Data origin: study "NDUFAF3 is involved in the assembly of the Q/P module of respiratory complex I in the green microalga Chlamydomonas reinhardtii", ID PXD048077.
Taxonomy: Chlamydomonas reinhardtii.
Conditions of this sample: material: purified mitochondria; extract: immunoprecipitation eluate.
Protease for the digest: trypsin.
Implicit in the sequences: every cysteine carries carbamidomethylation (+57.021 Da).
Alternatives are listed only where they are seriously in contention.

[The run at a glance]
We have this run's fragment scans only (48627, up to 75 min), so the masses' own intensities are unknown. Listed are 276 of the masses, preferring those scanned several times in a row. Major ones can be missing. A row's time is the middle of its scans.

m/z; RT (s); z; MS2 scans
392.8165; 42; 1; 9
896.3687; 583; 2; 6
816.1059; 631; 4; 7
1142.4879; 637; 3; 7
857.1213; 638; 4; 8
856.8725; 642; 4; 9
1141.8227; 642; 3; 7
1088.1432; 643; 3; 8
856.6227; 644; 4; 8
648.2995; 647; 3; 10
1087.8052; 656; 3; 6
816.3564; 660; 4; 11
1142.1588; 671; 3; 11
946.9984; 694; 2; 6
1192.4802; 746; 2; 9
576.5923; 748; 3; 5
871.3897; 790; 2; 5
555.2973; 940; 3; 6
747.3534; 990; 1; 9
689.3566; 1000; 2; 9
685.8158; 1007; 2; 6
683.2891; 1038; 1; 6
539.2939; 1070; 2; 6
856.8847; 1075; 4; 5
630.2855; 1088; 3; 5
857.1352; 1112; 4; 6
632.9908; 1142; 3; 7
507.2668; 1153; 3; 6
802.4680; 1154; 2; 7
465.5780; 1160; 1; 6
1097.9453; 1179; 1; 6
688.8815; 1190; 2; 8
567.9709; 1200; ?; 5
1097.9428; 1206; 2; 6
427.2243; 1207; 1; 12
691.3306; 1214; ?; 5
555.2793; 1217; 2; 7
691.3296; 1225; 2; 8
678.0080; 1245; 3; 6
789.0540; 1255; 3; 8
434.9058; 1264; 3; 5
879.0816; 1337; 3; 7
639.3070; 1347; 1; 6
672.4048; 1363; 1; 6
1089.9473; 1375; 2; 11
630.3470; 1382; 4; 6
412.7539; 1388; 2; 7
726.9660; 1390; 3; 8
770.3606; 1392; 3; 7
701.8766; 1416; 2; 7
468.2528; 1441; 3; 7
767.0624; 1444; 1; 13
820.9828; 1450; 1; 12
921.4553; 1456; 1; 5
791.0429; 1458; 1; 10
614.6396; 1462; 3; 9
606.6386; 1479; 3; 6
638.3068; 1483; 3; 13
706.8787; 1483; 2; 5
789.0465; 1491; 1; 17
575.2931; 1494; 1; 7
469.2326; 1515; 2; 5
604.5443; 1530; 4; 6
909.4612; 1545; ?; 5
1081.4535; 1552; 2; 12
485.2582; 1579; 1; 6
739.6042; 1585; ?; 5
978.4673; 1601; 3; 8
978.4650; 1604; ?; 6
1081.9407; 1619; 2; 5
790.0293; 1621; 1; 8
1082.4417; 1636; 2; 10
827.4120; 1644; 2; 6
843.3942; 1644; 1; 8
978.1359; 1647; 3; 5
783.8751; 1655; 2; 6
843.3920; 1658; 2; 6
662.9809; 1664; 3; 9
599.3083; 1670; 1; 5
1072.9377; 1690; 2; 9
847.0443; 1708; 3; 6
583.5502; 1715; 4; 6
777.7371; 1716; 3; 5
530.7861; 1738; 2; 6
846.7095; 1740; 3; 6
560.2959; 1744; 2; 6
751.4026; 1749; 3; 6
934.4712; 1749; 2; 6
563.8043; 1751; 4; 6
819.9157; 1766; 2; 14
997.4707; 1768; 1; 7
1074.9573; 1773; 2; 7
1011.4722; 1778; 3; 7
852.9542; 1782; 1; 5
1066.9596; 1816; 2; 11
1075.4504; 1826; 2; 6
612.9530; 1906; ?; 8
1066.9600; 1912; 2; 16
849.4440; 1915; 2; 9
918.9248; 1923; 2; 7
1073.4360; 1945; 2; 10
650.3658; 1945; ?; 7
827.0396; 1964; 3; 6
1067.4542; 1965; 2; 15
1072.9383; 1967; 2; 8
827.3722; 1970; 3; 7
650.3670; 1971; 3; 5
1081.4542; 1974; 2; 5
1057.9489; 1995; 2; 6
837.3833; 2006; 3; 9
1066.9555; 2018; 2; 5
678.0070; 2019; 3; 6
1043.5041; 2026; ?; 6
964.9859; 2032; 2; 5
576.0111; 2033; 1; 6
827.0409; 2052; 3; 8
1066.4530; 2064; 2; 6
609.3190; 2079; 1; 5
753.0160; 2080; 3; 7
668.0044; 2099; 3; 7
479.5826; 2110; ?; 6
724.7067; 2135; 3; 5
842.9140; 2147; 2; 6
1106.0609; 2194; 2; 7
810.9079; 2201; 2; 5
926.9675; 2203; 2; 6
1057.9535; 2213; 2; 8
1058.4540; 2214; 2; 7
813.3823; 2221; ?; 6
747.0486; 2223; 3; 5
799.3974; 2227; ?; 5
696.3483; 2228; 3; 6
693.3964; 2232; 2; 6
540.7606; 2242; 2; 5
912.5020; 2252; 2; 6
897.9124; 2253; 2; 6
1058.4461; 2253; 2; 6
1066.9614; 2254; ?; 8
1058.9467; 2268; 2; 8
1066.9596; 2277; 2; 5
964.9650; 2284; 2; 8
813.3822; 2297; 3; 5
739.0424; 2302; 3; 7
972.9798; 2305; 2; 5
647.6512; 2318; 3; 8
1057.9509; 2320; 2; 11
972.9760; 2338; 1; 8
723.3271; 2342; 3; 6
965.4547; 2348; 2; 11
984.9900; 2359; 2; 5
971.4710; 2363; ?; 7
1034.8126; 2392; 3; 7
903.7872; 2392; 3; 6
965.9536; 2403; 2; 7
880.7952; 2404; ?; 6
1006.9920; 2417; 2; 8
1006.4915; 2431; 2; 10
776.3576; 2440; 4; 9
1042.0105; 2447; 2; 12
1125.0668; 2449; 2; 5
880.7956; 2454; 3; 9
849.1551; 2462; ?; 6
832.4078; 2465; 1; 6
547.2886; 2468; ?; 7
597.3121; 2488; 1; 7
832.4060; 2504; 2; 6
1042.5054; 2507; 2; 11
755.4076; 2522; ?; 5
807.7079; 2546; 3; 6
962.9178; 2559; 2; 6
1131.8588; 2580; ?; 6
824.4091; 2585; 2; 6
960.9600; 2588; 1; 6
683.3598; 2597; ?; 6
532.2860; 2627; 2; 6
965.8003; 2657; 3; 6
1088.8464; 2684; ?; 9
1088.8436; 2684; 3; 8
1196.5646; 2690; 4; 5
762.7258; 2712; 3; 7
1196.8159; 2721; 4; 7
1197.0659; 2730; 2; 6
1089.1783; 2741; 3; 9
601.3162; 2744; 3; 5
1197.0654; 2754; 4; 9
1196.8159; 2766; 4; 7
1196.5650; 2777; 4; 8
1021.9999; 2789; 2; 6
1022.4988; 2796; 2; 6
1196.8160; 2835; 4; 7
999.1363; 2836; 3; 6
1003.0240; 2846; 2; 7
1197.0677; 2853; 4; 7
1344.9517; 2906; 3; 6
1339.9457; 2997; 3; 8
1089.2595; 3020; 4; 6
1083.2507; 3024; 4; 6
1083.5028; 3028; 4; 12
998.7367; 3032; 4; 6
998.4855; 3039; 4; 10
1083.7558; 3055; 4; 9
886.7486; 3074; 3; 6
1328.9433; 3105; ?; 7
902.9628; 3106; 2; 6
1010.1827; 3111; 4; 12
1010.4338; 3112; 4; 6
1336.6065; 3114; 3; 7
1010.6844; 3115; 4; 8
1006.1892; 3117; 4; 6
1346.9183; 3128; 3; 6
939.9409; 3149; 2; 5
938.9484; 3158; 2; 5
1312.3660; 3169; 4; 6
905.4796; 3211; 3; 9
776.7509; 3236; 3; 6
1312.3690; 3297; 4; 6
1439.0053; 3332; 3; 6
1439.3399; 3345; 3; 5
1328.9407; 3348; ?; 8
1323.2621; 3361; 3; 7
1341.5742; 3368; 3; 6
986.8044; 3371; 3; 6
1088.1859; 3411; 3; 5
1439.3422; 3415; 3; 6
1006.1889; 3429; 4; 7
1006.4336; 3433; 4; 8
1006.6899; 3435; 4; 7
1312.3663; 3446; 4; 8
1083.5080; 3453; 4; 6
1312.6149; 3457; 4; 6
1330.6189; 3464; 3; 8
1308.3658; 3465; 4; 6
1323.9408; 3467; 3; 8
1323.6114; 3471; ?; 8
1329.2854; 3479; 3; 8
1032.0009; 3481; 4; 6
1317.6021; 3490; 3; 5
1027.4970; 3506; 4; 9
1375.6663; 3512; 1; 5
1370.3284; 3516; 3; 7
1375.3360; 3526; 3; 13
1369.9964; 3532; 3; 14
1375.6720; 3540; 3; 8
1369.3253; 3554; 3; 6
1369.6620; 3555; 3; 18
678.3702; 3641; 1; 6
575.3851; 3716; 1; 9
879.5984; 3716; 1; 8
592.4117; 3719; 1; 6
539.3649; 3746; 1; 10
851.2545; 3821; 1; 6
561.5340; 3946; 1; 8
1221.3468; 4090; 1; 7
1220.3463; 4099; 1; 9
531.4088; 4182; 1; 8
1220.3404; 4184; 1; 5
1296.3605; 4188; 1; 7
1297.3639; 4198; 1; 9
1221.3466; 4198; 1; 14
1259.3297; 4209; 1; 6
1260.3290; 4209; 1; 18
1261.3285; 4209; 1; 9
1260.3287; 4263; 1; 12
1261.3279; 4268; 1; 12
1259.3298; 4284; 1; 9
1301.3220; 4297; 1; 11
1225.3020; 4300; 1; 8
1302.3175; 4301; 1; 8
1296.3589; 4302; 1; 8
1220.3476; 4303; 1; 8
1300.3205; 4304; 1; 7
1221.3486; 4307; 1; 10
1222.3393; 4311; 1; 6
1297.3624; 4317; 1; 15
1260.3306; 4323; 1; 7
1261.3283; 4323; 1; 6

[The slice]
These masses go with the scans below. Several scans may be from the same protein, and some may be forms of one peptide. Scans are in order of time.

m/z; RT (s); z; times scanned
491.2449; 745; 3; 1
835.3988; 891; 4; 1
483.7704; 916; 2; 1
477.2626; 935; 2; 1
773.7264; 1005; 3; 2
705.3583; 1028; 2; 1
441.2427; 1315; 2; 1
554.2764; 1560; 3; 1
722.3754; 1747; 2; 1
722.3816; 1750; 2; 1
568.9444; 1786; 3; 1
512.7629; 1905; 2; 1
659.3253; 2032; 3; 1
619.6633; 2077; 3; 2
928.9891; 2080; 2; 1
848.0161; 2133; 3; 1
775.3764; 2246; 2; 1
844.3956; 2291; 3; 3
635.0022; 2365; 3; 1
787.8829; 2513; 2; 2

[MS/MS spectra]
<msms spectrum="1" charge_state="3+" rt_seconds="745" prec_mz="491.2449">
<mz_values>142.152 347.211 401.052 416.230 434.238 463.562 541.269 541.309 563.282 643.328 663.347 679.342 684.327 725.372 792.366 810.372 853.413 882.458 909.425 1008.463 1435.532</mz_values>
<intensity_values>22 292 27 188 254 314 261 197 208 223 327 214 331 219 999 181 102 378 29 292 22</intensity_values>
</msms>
Rank 1: NVIHGSDSVESATR
Match probability: 90%
Alternatives: none close
From: Nucleoside diphosphate kinase (CHLRE_16g650550v5, A8J9H8)
Peak identities: y4-H2O (416.230); y4 (434.238); y5 (563.282); y13²⁺ (679.342); b8-H2O (792.366); b8 (810.372); y10 (1008.463)

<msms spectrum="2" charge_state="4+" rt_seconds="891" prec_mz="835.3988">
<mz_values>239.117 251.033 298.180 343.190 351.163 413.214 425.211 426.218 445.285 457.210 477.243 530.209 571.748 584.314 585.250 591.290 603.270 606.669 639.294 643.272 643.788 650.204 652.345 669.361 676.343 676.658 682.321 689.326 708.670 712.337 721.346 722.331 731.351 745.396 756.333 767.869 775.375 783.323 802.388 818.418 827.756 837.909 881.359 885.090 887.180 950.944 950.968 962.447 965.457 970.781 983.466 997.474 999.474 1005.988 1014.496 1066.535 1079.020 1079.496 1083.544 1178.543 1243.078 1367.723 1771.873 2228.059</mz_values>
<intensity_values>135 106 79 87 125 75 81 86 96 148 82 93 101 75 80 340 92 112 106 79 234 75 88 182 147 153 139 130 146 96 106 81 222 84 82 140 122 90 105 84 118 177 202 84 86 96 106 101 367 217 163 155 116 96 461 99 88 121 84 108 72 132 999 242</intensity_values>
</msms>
Rank 1: LSAASPAAGQEGAAEQQPAAAAEGGGKDSAEDKAAR
Match probability: 90%
Alternatives: none close
From: Uncharacterized protein (CHLRE_06g249750v5, A0A2K3DLW7)
Peak identities: y4 (445.285); y19³⁺ (591.290); b8 (669.361); y21³⁺ (676.658); y15-H2O²⁺ (722.331); y15²⁺ (731.351); y17²⁺ (802.388); y18²⁺ (837.909); y9 (962.447); b11-H2O (965.457); b11 (983.466); y32³⁺ (999.474); y21-NH3²⁺ (1005.988); y21²⁺ (1014.496); y22²⁺ (1079.020); y25²⁺ (1178.543); y26²⁺ (1243.078); y19 (1771.873); y23 (2228.059)

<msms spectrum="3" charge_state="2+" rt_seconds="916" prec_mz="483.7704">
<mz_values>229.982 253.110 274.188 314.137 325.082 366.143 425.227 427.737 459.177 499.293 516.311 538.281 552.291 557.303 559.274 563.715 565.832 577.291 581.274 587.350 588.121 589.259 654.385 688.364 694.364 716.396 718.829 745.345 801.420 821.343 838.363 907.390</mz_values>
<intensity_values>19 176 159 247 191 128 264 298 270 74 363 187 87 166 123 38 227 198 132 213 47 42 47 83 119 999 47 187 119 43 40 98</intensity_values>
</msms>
Rank 1: IHEALEVR
Match probability: 75%
Alternatives: none close
From: Dynamin-related GTPase (CHLRE_17g724150v5, A0A2K3CQI1), if the peptide is right
Peak identities: y2 (274.188); y4-NH3 (499.293); y4 (516.311); y5 (587.350); y6 (716.396)

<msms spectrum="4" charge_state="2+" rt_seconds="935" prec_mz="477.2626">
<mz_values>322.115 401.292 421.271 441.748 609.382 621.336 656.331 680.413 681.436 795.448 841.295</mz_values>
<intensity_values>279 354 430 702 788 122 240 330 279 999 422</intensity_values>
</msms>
Rank 1: GTDAAHILR
Match probability: 99%
Alternatives: none close
From: Dynamin-related GTPase (CHLRE_17g724150v5, A0A2K3CQI1)
Peak identities: y3 (401.292); y5 (609.382); y6 (680.413); y7 (795.448)

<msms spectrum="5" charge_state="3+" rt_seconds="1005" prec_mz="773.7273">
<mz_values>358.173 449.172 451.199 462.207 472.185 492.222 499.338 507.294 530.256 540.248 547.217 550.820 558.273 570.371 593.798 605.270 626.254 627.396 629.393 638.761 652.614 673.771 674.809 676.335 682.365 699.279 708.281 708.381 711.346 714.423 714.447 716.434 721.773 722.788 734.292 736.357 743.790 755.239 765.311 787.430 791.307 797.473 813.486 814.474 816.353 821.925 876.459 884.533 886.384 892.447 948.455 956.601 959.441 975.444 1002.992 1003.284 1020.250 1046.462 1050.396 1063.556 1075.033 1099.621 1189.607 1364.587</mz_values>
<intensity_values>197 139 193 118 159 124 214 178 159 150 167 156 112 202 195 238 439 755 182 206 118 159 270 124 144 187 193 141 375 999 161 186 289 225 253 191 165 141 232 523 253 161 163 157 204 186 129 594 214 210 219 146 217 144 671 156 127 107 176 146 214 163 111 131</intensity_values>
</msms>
Rank 1: LGGSGDATSGTAASSSGAAVSGAVPRK
Match probability: 99%
Alternatives: none close
From: Dynamin-related GTPase (CHLRE_17g724150v5, A0A2K3CQI1)
Peak identities: y4 (499.338); b7-H2O (540.248); y5 (570.371); y6 (627.396); y16²⁺ (708.381); y7 (714.423); y18²⁺ (787.430); y8 (813.486); y19-H2O²⁺ (821.925); y9 (884.533); b11-H2O (886.384); b12 (975.444); y23²⁺ (1002.992); b13 (1046.462); y25²⁺ (1075.033); y12 (1099.621); b17 (1364.587)

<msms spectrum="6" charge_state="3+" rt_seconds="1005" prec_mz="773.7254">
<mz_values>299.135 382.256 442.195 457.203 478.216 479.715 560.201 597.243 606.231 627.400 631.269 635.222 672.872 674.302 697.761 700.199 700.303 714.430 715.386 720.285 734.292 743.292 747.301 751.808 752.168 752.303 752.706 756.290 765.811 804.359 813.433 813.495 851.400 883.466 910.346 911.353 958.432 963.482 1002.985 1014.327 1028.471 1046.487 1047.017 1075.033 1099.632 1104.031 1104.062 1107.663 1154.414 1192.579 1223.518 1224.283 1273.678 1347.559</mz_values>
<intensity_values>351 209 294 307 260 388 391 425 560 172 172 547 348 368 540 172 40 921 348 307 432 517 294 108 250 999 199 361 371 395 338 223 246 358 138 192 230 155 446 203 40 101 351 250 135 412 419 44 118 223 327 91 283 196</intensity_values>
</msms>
Same precursor as scan 5 and at about the same time. Recurring here: that scan's y6, y7, y8, y12, y23²⁺ and y25²⁺.
Rank 1: LGGSGDATSGTAASSSGAAVSGAVPRK
Match probability: 90%
Alternatives: none close
From: Dynamin-related GTPase (CHLRE_17g724150v5, A0A2K3CQI1)
Peak identities: y3-H2O (382.256); y6 (627.400); y15²⁺ (672.872); y7 (714.430); y8 (813.495); y23²⁺ (1002.985); b13-H2O (1028.471); b13 (1046.487); y25²⁺ (1075.033); y12 (1099.632); y14 (1273.678)

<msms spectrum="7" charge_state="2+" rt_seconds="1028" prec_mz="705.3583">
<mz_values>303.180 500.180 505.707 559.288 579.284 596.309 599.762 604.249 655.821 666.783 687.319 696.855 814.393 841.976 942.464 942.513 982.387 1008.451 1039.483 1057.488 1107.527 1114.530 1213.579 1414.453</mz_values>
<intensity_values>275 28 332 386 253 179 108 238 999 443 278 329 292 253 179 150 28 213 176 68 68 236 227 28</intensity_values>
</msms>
Rank 1: VPVGDQPGDIEQR
Match probability: 99%
Alternatives: none close
From: Dynamin-related GTPase (CHLRE_17g724150v5, A0A2K3CQI1)
Peak identities: y2 (303.180); b6-NH3 (579.284); b6 (596.309); y12²⁺ (655.821); precursor-NH3²⁺ (696.855); y7 (814.393); y8 (942.464); y9-H2O (1039.483); y9 (1057.488); b11 (1107.527); y10 (1114.530); y11 (1213.579)

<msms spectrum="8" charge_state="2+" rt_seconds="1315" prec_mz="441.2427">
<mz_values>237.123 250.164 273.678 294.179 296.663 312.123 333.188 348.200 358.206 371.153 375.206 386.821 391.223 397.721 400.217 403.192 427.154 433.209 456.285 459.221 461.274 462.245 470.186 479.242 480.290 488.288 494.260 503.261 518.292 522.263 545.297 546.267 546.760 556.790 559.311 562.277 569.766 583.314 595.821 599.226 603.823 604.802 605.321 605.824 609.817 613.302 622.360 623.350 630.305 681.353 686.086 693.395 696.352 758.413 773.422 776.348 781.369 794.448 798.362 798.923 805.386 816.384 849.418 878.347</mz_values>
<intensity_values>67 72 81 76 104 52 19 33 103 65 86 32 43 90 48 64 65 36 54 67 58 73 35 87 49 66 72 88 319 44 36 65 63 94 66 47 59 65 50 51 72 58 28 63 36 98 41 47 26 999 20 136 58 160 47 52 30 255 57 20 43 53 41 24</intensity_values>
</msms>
Rank 1: SLYGLGGSK
Match probability: 50%
Alternatives: none close
Peak identities: y8²⁺ (397.721); b4-H2O (403.192); y5 (461.274); y6 (518.292); y7 (681.353); y8 (794.448)

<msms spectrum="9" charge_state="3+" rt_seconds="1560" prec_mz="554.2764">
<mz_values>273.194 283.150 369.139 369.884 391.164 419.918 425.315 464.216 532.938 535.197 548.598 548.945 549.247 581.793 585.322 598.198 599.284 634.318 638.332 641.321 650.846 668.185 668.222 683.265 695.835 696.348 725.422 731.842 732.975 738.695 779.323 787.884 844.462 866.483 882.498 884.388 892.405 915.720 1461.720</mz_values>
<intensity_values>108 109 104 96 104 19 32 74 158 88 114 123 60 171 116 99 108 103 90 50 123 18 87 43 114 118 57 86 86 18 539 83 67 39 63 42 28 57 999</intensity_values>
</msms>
Rank 1: AQADIAAKLPMSECR
Match probability: 99%
Alternatives: none close
From: Dynamin-related GTPase (CHLRE_17g724150v5, A0A2K3CQI1)
Peak identities: b4-NH3 (369.139); precursor-NH3³⁺ (548.598); y10²⁺ (581.793); y11²⁺ (638.332); b7 (641.321); y12²⁺ (695.835); y6 (779.323); b9 (882.498); y7 (892.405); y13 (1461.720)

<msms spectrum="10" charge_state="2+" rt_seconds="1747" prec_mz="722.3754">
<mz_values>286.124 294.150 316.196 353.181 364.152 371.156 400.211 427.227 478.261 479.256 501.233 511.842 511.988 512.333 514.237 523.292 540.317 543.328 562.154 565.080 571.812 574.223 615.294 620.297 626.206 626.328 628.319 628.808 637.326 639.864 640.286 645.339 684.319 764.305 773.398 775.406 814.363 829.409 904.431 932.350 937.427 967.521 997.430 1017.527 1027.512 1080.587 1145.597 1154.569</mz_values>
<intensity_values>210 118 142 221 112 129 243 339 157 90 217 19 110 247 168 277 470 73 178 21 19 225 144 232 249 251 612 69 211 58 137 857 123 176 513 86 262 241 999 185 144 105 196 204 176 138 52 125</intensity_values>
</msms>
Rank 1: AVQQLMQPALGCK
Match probability: 99%
Alternatives: none close
From: Dynamin-related GTPase (CHLRE_17g724150v5, A0A2K3CQI1)
Peak identities: b4 (427.227); b5-NH3 (523.292); b5 (540.317); y6-NH3 (628.319); y11-NH3²⁺ (628.808); y11²⁺ (637.326); y6 (645.339); y7 (773.398); y8 (904.431); b9 (967.521); y9 (1017.527); b10 (1080.587); y10 (1145.597)

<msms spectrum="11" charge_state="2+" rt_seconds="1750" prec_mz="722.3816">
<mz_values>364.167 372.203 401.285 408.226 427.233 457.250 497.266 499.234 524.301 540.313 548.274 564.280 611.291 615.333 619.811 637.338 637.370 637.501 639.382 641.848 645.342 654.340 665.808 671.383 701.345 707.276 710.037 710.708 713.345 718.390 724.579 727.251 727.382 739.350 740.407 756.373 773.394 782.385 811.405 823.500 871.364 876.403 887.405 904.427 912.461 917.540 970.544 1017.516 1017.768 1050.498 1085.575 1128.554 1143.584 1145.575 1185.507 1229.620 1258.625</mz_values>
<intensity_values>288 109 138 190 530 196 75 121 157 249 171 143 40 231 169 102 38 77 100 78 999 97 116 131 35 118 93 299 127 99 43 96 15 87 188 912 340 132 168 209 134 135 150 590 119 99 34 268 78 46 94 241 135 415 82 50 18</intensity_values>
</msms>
Same precursor as scan 10 and at about the same time. Recurring here: that scan's b4, b5, y6, y7, y8, y9 and y10.
Rank 1: AVQQLMQPALGCK
Match probability: 99%
Alternatives: none close
From: Dynamin-related GTPase (CHLRE_17g724150v5, A0A2K3CQI1)
Peak identities: y3 (364.167); b4 (427.233); internal PALGC (499.234); b5 (540.313); y6 (645.342); b6-NH3 (654.340); y7-NH3 (756.373); y7 (773.394); b7-NH3 (782.385); y8-NH3 (887.405); y8 (904.427); y9 (1017.516); y10-NH3 (1128.554); y10 (1145.575)

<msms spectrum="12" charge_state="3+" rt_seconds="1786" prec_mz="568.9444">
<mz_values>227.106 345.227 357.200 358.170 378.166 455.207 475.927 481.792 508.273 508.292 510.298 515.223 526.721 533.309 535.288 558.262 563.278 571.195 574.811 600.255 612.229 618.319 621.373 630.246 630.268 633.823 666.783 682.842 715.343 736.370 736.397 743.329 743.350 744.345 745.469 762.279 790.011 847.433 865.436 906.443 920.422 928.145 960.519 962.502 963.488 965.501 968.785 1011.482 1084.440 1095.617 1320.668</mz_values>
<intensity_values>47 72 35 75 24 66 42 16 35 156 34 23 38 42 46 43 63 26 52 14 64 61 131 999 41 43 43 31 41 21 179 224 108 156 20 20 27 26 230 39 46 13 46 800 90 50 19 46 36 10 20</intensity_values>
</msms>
Rank 1: GRDADDIPEDLYVAR
Match probability: 99%
Alternatives: none close
From: Pseudouridine synthase RsuA/RluA-like domain-containing protein (CHLRE_10g428400v5, A0A2K3D9P1)
Peak identities: y3 (345.227); y4 (508.292); b5 (515.223); precursor-NH3³⁺ (563.278); b6-H2O (612.229); y5 (621.373); b6 (630.246); y6 (736.397); b7 (743.329); y7-H2O (847.433); y7 (865.436); y8 (962.502); b10 (1084.440)

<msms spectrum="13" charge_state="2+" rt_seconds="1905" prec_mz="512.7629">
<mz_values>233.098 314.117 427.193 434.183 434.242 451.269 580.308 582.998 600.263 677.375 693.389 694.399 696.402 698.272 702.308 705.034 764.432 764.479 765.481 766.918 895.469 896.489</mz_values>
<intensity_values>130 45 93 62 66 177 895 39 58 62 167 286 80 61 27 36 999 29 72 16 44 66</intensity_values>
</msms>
Rank 1: EMALEYIR
Match probability: 99%
Alternatives: none close
From: Dynamin-related GTPase (CHLRE_17g724150v5, A0A2K3CQI1)
Peak identities: a2 (233.098); b3-H2O (314.117); b4-H2O (427.193); y3-NH3 (434.242); y3 (451.269); y4 (580.308); y5 (693.389); y6 (764.432); y7 (895.469)

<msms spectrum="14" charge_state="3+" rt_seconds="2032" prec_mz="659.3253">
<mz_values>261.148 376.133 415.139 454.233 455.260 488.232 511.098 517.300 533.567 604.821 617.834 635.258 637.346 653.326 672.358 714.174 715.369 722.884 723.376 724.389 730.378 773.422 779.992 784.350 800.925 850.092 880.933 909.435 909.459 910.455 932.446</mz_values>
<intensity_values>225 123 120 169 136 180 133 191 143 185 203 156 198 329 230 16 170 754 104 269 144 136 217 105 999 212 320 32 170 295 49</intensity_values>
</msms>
Rank 1: GTGCGVTWVELTPETGRR
Match probability: 90%
Alternatives: none close
From: Pseudouridine synthase RsuA/RluA-like domain-containing protein (CHLRE_10g428400v5, A0A2K3D9P1)
Peak identities: b4 (376.133); b5-H2O (415.139); precursor-H2O³⁺ (653.326); y11²⁺ (672.358); y12²⁺ (722.884); y14²⁺ (800.925); y15²⁺ (880.933); y16²⁺ (909.459)

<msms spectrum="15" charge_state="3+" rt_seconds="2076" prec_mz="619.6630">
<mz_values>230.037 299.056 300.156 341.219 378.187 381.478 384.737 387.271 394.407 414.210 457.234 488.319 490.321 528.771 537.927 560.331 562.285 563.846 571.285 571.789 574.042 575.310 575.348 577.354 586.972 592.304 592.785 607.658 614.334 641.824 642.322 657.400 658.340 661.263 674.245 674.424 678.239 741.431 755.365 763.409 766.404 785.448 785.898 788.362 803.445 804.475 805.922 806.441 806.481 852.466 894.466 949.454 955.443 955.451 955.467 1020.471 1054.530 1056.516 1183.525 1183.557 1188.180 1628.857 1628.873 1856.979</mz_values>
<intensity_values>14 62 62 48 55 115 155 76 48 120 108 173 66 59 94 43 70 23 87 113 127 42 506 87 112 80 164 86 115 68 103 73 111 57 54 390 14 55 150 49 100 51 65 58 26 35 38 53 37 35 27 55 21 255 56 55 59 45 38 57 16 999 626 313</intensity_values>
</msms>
Rank 1: LDPARDLSDAEVSTVIR
Match probability: 90%
Alternatives: none close
From: Dynamin-related GTPase (CHLRE_17g724150v5, A0A2K3CQI1)
Peak identities: internal AEV (300.156); y3 (387.271); y4 (488.319); y5 (575.348); b12²⁺ (641.824); b12²⁺+i (642.322); y6-NH3 (657.400); y6 (674.424); b7-H2O (763.409); y14²⁺ (766.404); y7-H2O (785.448); y15-H2O²⁺ (805.922); b10 (1054.530); b11 (1183.557); y15 (1628.857); precursor (1856.979)

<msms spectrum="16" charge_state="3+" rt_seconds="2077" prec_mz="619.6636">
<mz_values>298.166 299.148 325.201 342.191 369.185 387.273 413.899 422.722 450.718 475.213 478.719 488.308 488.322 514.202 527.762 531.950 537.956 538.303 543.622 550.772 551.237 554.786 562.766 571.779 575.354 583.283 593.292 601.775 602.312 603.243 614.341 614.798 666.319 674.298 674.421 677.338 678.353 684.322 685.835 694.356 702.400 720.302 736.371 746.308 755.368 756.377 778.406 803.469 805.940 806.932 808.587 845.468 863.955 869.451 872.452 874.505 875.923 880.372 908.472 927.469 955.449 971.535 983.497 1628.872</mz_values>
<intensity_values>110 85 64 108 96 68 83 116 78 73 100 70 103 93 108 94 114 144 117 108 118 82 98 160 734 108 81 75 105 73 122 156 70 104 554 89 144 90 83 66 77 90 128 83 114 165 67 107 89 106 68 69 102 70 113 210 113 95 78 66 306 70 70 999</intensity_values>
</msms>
The same precursor as scan 15 and at about the same time. Shared peaks include scan 15's y3, y4, y5, y6 and y15.
Rank 1: LDPARDLSDAEVSTVIR
Match probability: 99%
Alternatives: none close
From: Dynamin-related GTPase (CHLRE_17g724150v5, A0A2K3CQI1)
Peak identities: internal PAR (325.201); y3 (387.273); y4 (488.322); b10²⁺ (527.762); y5 (575.354); b11-H2O²⁺ (583.283); y6 (674.421); y7 (803.469); y15-H2O²⁺ (805.940); y16²⁺ (872.452); y8 (874.505); y15 (1628.872)

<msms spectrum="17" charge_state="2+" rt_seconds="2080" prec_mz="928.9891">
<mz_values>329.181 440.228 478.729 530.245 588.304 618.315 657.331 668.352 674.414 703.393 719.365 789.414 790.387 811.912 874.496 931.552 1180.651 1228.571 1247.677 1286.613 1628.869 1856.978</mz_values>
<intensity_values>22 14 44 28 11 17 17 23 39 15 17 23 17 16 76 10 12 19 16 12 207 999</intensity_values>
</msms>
Same neutral mass as scan 16, in a different charge state and at about the same time. Shared peaks include that scan's y6, y8 and y15.
Rank 1: LDPARDLSDAEVSTVIR
Match probability: 60%
Alternatives: none close
From: Dynamin-related GTPase (CHLRE_17g724150v5, A0A2K3CQI1), if the peptide is right
Peak identities: y6 (674.414); y8 (874.496); y15 (1628.869); precursor (1856.978)

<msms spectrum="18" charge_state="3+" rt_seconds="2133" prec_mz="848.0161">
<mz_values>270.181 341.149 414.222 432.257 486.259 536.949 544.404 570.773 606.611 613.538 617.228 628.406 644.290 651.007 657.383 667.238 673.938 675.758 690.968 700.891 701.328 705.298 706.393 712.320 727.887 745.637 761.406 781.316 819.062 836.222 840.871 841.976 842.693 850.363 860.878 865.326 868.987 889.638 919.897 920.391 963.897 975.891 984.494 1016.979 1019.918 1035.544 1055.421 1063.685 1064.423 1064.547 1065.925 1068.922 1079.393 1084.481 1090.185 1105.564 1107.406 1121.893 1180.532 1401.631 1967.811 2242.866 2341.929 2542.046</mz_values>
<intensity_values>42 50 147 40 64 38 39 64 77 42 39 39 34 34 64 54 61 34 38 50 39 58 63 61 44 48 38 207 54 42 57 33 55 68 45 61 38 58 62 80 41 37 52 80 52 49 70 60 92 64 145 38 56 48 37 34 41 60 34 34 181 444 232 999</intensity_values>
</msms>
Rank 1: SLVDCECDYINCDHPDFIGGR
Match probability: 90%
Alternatives: none close
From: Dynamin-related GTPase (CHLRE_17g724150v5, A0A2K3CQI1)
Peak identities: y11²⁺ (644.290); y7 (761.406); y19³⁺ (781.316); y15²⁺ (919.897); y15²⁺+i (920.391); y16-NH3²⁺ (975.891); y17-H2O²⁺ (1055.421); y17²⁺ (1064.423); y16 (1967.811); y18 (2242.866); y19 (2341.929); precursor (2542.046)

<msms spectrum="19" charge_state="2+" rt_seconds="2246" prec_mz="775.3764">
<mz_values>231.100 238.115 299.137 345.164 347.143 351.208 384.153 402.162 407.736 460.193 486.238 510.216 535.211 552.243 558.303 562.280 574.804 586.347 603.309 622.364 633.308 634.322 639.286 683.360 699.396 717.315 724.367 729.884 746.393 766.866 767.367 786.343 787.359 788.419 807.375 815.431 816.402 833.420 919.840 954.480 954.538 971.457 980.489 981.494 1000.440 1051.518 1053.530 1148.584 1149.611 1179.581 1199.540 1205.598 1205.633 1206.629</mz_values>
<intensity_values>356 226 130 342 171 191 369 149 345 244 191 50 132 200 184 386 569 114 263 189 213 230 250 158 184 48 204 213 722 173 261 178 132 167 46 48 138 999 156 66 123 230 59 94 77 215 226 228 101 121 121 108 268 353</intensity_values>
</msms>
Rank 1: ESQGPAFSLANCLR
Match probability: 99%
Alternatives: none close
From: Uncharacterized protein (CHLRE_06g249750v5, A0A2K3DLW7)
Peak identities: b4-H2O (384.153); b4 (402.162); b6-H2O (552.243); y4 (562.280); y10²⁺ (574.804); y11²⁺ (603.309); y5 (633.308); b7 (717.315); y6 (746.393); precursor-NH3²⁺ (766.866); precursor-NH3²⁺+i (767.367); b8-H2O (786.343); y7-H2O (815.431); y7-NH3 (816.402); y7 (833.420); b10-NH3 (971.457); y8 (980.489); y9 (1051.518); y10 (1148.584); y11 (1205.598)

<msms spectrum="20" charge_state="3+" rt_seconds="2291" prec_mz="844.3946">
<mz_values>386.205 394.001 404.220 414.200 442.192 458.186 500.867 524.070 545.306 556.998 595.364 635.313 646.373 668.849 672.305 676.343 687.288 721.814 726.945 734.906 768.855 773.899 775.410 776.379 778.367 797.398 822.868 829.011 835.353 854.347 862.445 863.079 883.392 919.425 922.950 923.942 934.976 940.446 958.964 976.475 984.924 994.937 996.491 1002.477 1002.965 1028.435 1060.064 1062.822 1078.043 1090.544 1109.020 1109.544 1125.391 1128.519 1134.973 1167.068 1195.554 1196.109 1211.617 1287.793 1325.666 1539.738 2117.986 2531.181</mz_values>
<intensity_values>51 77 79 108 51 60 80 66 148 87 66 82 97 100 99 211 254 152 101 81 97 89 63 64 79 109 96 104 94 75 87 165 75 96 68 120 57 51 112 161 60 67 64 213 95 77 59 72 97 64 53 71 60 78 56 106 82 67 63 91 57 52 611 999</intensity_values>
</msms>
Rank 1: AAGDVDSAGGRDGGGPTLDSVMGEALR
Match probability: 90%
Alternatives: none close
From: Pseudouridine synthase RsuA/RluA-like domain-containing protein (CHLRE_10g428400v5, A0A2K3D9P1)
Peak identities: a5 (386.205); b5 (414.200); y5 (545.306); y6 (676.343); b8 (687.288); b18-H2O²⁺ (768.855); y7 (775.410); y8 (862.445); b21-H2O²⁺ (919.425); y19²⁺ (922.950); b22-H2O²⁺ (984.924); y10 (1090.544); y23²⁺ (1109.020); y22 (2117.986); precursor (2531.181)

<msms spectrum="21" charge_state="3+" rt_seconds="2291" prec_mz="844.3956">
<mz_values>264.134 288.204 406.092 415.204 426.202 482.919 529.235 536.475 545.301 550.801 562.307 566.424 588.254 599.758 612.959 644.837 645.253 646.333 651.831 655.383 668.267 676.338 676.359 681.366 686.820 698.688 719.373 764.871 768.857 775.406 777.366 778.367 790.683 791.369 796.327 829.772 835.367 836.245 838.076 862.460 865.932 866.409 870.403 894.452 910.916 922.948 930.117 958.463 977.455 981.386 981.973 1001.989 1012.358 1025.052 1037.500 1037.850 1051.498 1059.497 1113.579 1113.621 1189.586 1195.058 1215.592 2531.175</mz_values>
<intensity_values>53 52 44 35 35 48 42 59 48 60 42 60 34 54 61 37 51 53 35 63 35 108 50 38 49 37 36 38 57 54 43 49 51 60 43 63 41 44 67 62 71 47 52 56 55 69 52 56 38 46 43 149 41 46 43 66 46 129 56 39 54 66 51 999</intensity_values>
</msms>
Same precursor as scan 20 and at about the same time. Recurring here: scan 20's y5, y6, y7, y8 and y19²⁺.
Rank 1: AAGDVDSAGGRDGGGPTLDSVMGEALR
Match probability: 99%
Alternatives: none close
From: Pseudouridine synthase RsuA/RluA-like domain-containing protein (CHLRE_10g428400v5, A0A2K3D9P1)
Peak identities: y2 (288.204); b6 (529.235); y5 (545.301); y12²⁺ (644.837); y6 (676.338); b18-H2O²⁺ (768.857); y7 (775.406); b19²⁺ (835.367); y8 (862.460); y17²⁺ (865.932); y18²⁺ (894.452); y19²⁺ (922.948); y20²⁺ (958.463); y9 (977.455); y21²⁺ (1001.989); y22²⁺ (1059.497); y25²⁺ (1195.058); precursor (2531.175)

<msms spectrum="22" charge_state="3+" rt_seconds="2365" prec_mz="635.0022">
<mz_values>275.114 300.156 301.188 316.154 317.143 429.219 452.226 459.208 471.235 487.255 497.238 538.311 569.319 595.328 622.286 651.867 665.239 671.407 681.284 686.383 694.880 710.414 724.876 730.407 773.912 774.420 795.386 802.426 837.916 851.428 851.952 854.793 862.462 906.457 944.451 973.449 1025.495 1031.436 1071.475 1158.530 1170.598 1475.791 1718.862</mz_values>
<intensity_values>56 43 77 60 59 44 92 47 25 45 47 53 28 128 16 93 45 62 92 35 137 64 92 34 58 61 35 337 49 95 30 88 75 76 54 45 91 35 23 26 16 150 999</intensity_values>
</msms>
Rank 1: ALDGASSLDDVLLGTGSRR
Match probability: 90%
Alternatives: none close
From: Dynamin-related GTPase (CHLRE_17g724150v5, A0A2K3CQI1)
Peak identities: b3 (300.156); b6-H2O (497.238); y13²⁺ (694.880); y15²⁺ (773.912); y15²⁺+i (774.420); y16²⁺ (802.426); y17-NH3²⁺ (851.428); y14 (1475.791); y17 (1718.862)

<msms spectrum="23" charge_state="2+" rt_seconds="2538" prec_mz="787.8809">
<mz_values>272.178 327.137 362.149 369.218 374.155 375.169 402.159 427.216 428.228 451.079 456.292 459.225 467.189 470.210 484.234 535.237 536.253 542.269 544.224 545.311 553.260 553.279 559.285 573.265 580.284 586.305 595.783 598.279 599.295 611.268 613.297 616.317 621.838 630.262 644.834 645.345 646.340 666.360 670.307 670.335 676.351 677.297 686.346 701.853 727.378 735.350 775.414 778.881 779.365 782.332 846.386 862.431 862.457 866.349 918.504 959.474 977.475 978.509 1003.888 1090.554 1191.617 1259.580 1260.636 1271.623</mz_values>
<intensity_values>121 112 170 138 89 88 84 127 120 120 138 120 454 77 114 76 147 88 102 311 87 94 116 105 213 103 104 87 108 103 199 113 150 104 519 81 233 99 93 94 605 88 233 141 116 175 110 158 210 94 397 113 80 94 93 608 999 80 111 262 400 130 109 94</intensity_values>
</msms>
Compared with scan 20, the neutral mass is about 956.41 Da lighter. Shared peaks include scan 20's y5, y6, y7, y8 and y10.
Rank 1: DGGGPTLDSVMGEALR
Match probability: 99%
Alternatives: none close
From: Pseudouridine synthase RsuA/RluA-like domain-containing protein (CHLRE_10g428400v5, A0A2K3D9P1)
Peak identities: internal SVMG (375.169); b6-H2O (467.189); y5 (545.311); b7-H2O (580.284); b7 (598.279); y12²⁺ (644.834); y6 (676.351); y14²⁺ (701.853); y7 (775.414); precursor-H2O²⁺ (778.881); precursor-NH3²⁺ (779.365); b9-H2O (782.332); y8 (862.457); y9-H2O (959.474); y9 (977.475); y10 (1090.554); y11 (1191.617); y12-NH3 (1271.623)

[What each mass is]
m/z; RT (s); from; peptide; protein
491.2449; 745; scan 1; NVIHGSDSVESATR; Nucleoside diphosphate kinase (A8J9H8)
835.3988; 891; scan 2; LSAASPAAGQEGAAEQQPAAAAEGGGKDSAEDKAAR; Uncharacterized protein (A0A2K3DLW7)
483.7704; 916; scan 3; IHEALEVR (uncertain); Dynamin-related GTPase (A0A2K3CQI1), if the peptide is right
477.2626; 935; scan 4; GTDAAHILR; Dynamin-related GTPase (A0A2K3CQI1)
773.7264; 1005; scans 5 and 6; LGGSGDATSGTAASSSGAAVSGAVPRK; Dynamin-related GTPase (A0A2K3CQI1)
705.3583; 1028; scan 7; VPVGDQPGDIEQR; Dynamin-related GTPase (A0A2K3CQI1)
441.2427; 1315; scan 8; SLYGLGGSK (uncertain); -
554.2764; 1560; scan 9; AQADIAAKLPMSECR; Dynamin-related GTPase (A0A2K3CQI1)
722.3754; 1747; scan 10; AVQQLMQPALGCK; Dynamin-related GTPase (A0A2K3CQI1)
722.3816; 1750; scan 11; AVQQLMQPALGCK; Dynamin-related GTPase (A0A2K3CQI1)
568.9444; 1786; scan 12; GRDADDIPEDLYVAR; Pseudouridine synthase RsuA/RluA-like domain-containing protein (A0A2K3D9P1)
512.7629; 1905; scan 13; EMALEYIR; Dynamin-related GTPase (A0A2K3CQI1)
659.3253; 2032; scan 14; GTGCGVTWVELTPETGRR; Pseudouridine synthase RsuA/RluA-like domain-containing protein (A0A2K3D9P1)
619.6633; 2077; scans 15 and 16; LDPARDLSDAEVSTVIR; Dynamin-related GTPase (A0A2K3CQI1)
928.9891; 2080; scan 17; LDPARDLSDAEVSTVIR (uncertain); Dynamin-related GTPase (A0A2K3CQI1), if the peptide is right
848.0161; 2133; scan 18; SLVDCECDYINCDHPDFIGGR; Dynamin-related GTPase (A0A2K3CQI1)
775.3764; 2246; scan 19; ESQGPAFSLANCLR; Uncharacterized protein (A0A2K3DLW7)
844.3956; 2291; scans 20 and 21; AAGDVDSAGGRDGGGPTLDSVMGEALR; Pseudouridine synthase RsuA/RluA-like domain-containing protein (A0A2K3D9P1)
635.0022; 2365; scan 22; ALDGASSLDDVLLGTGSRR; Dynamin-related GTPase (A0A2K3CQI1)
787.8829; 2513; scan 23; DGGGPTLDSVMGEALR; Pseudouridine synthase RsuA/RluA-like domain-containing protein (A0A2K3D9P1)

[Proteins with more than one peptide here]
- Scans 2 and 19: 2 peptides of Uncharacterized protein (CHLRE_06g249750v5, A0A2K3DLW7). These scans cover residues 574-609 and 720-733 of its 870 residues.
- Scans 4, 5, 6, 7, 9, 10, 11, 13, 15, 16, 18 and 22: 9 peptides of Dynamin-related GTPase (CHLRE_17g724150v5, A0A2K3CQI1). These scans cover residues 156-168, 171-178, 226-234, 251-265, 392-408, 431-443, 493-513, 535-561 and 581-599 of its 904 residues. Scans 3 and 17 may belong here too.
- Scans 12, 14, 20, 21 and 23: 4 peptides of Pseudouridine synthase RsuA/RluA-like domain-containing protein (CHLRE_10g428400v5, A0A2K3D9P1). These scans cover residues 397-423, 500-514 and 553-570 of its 718 residues.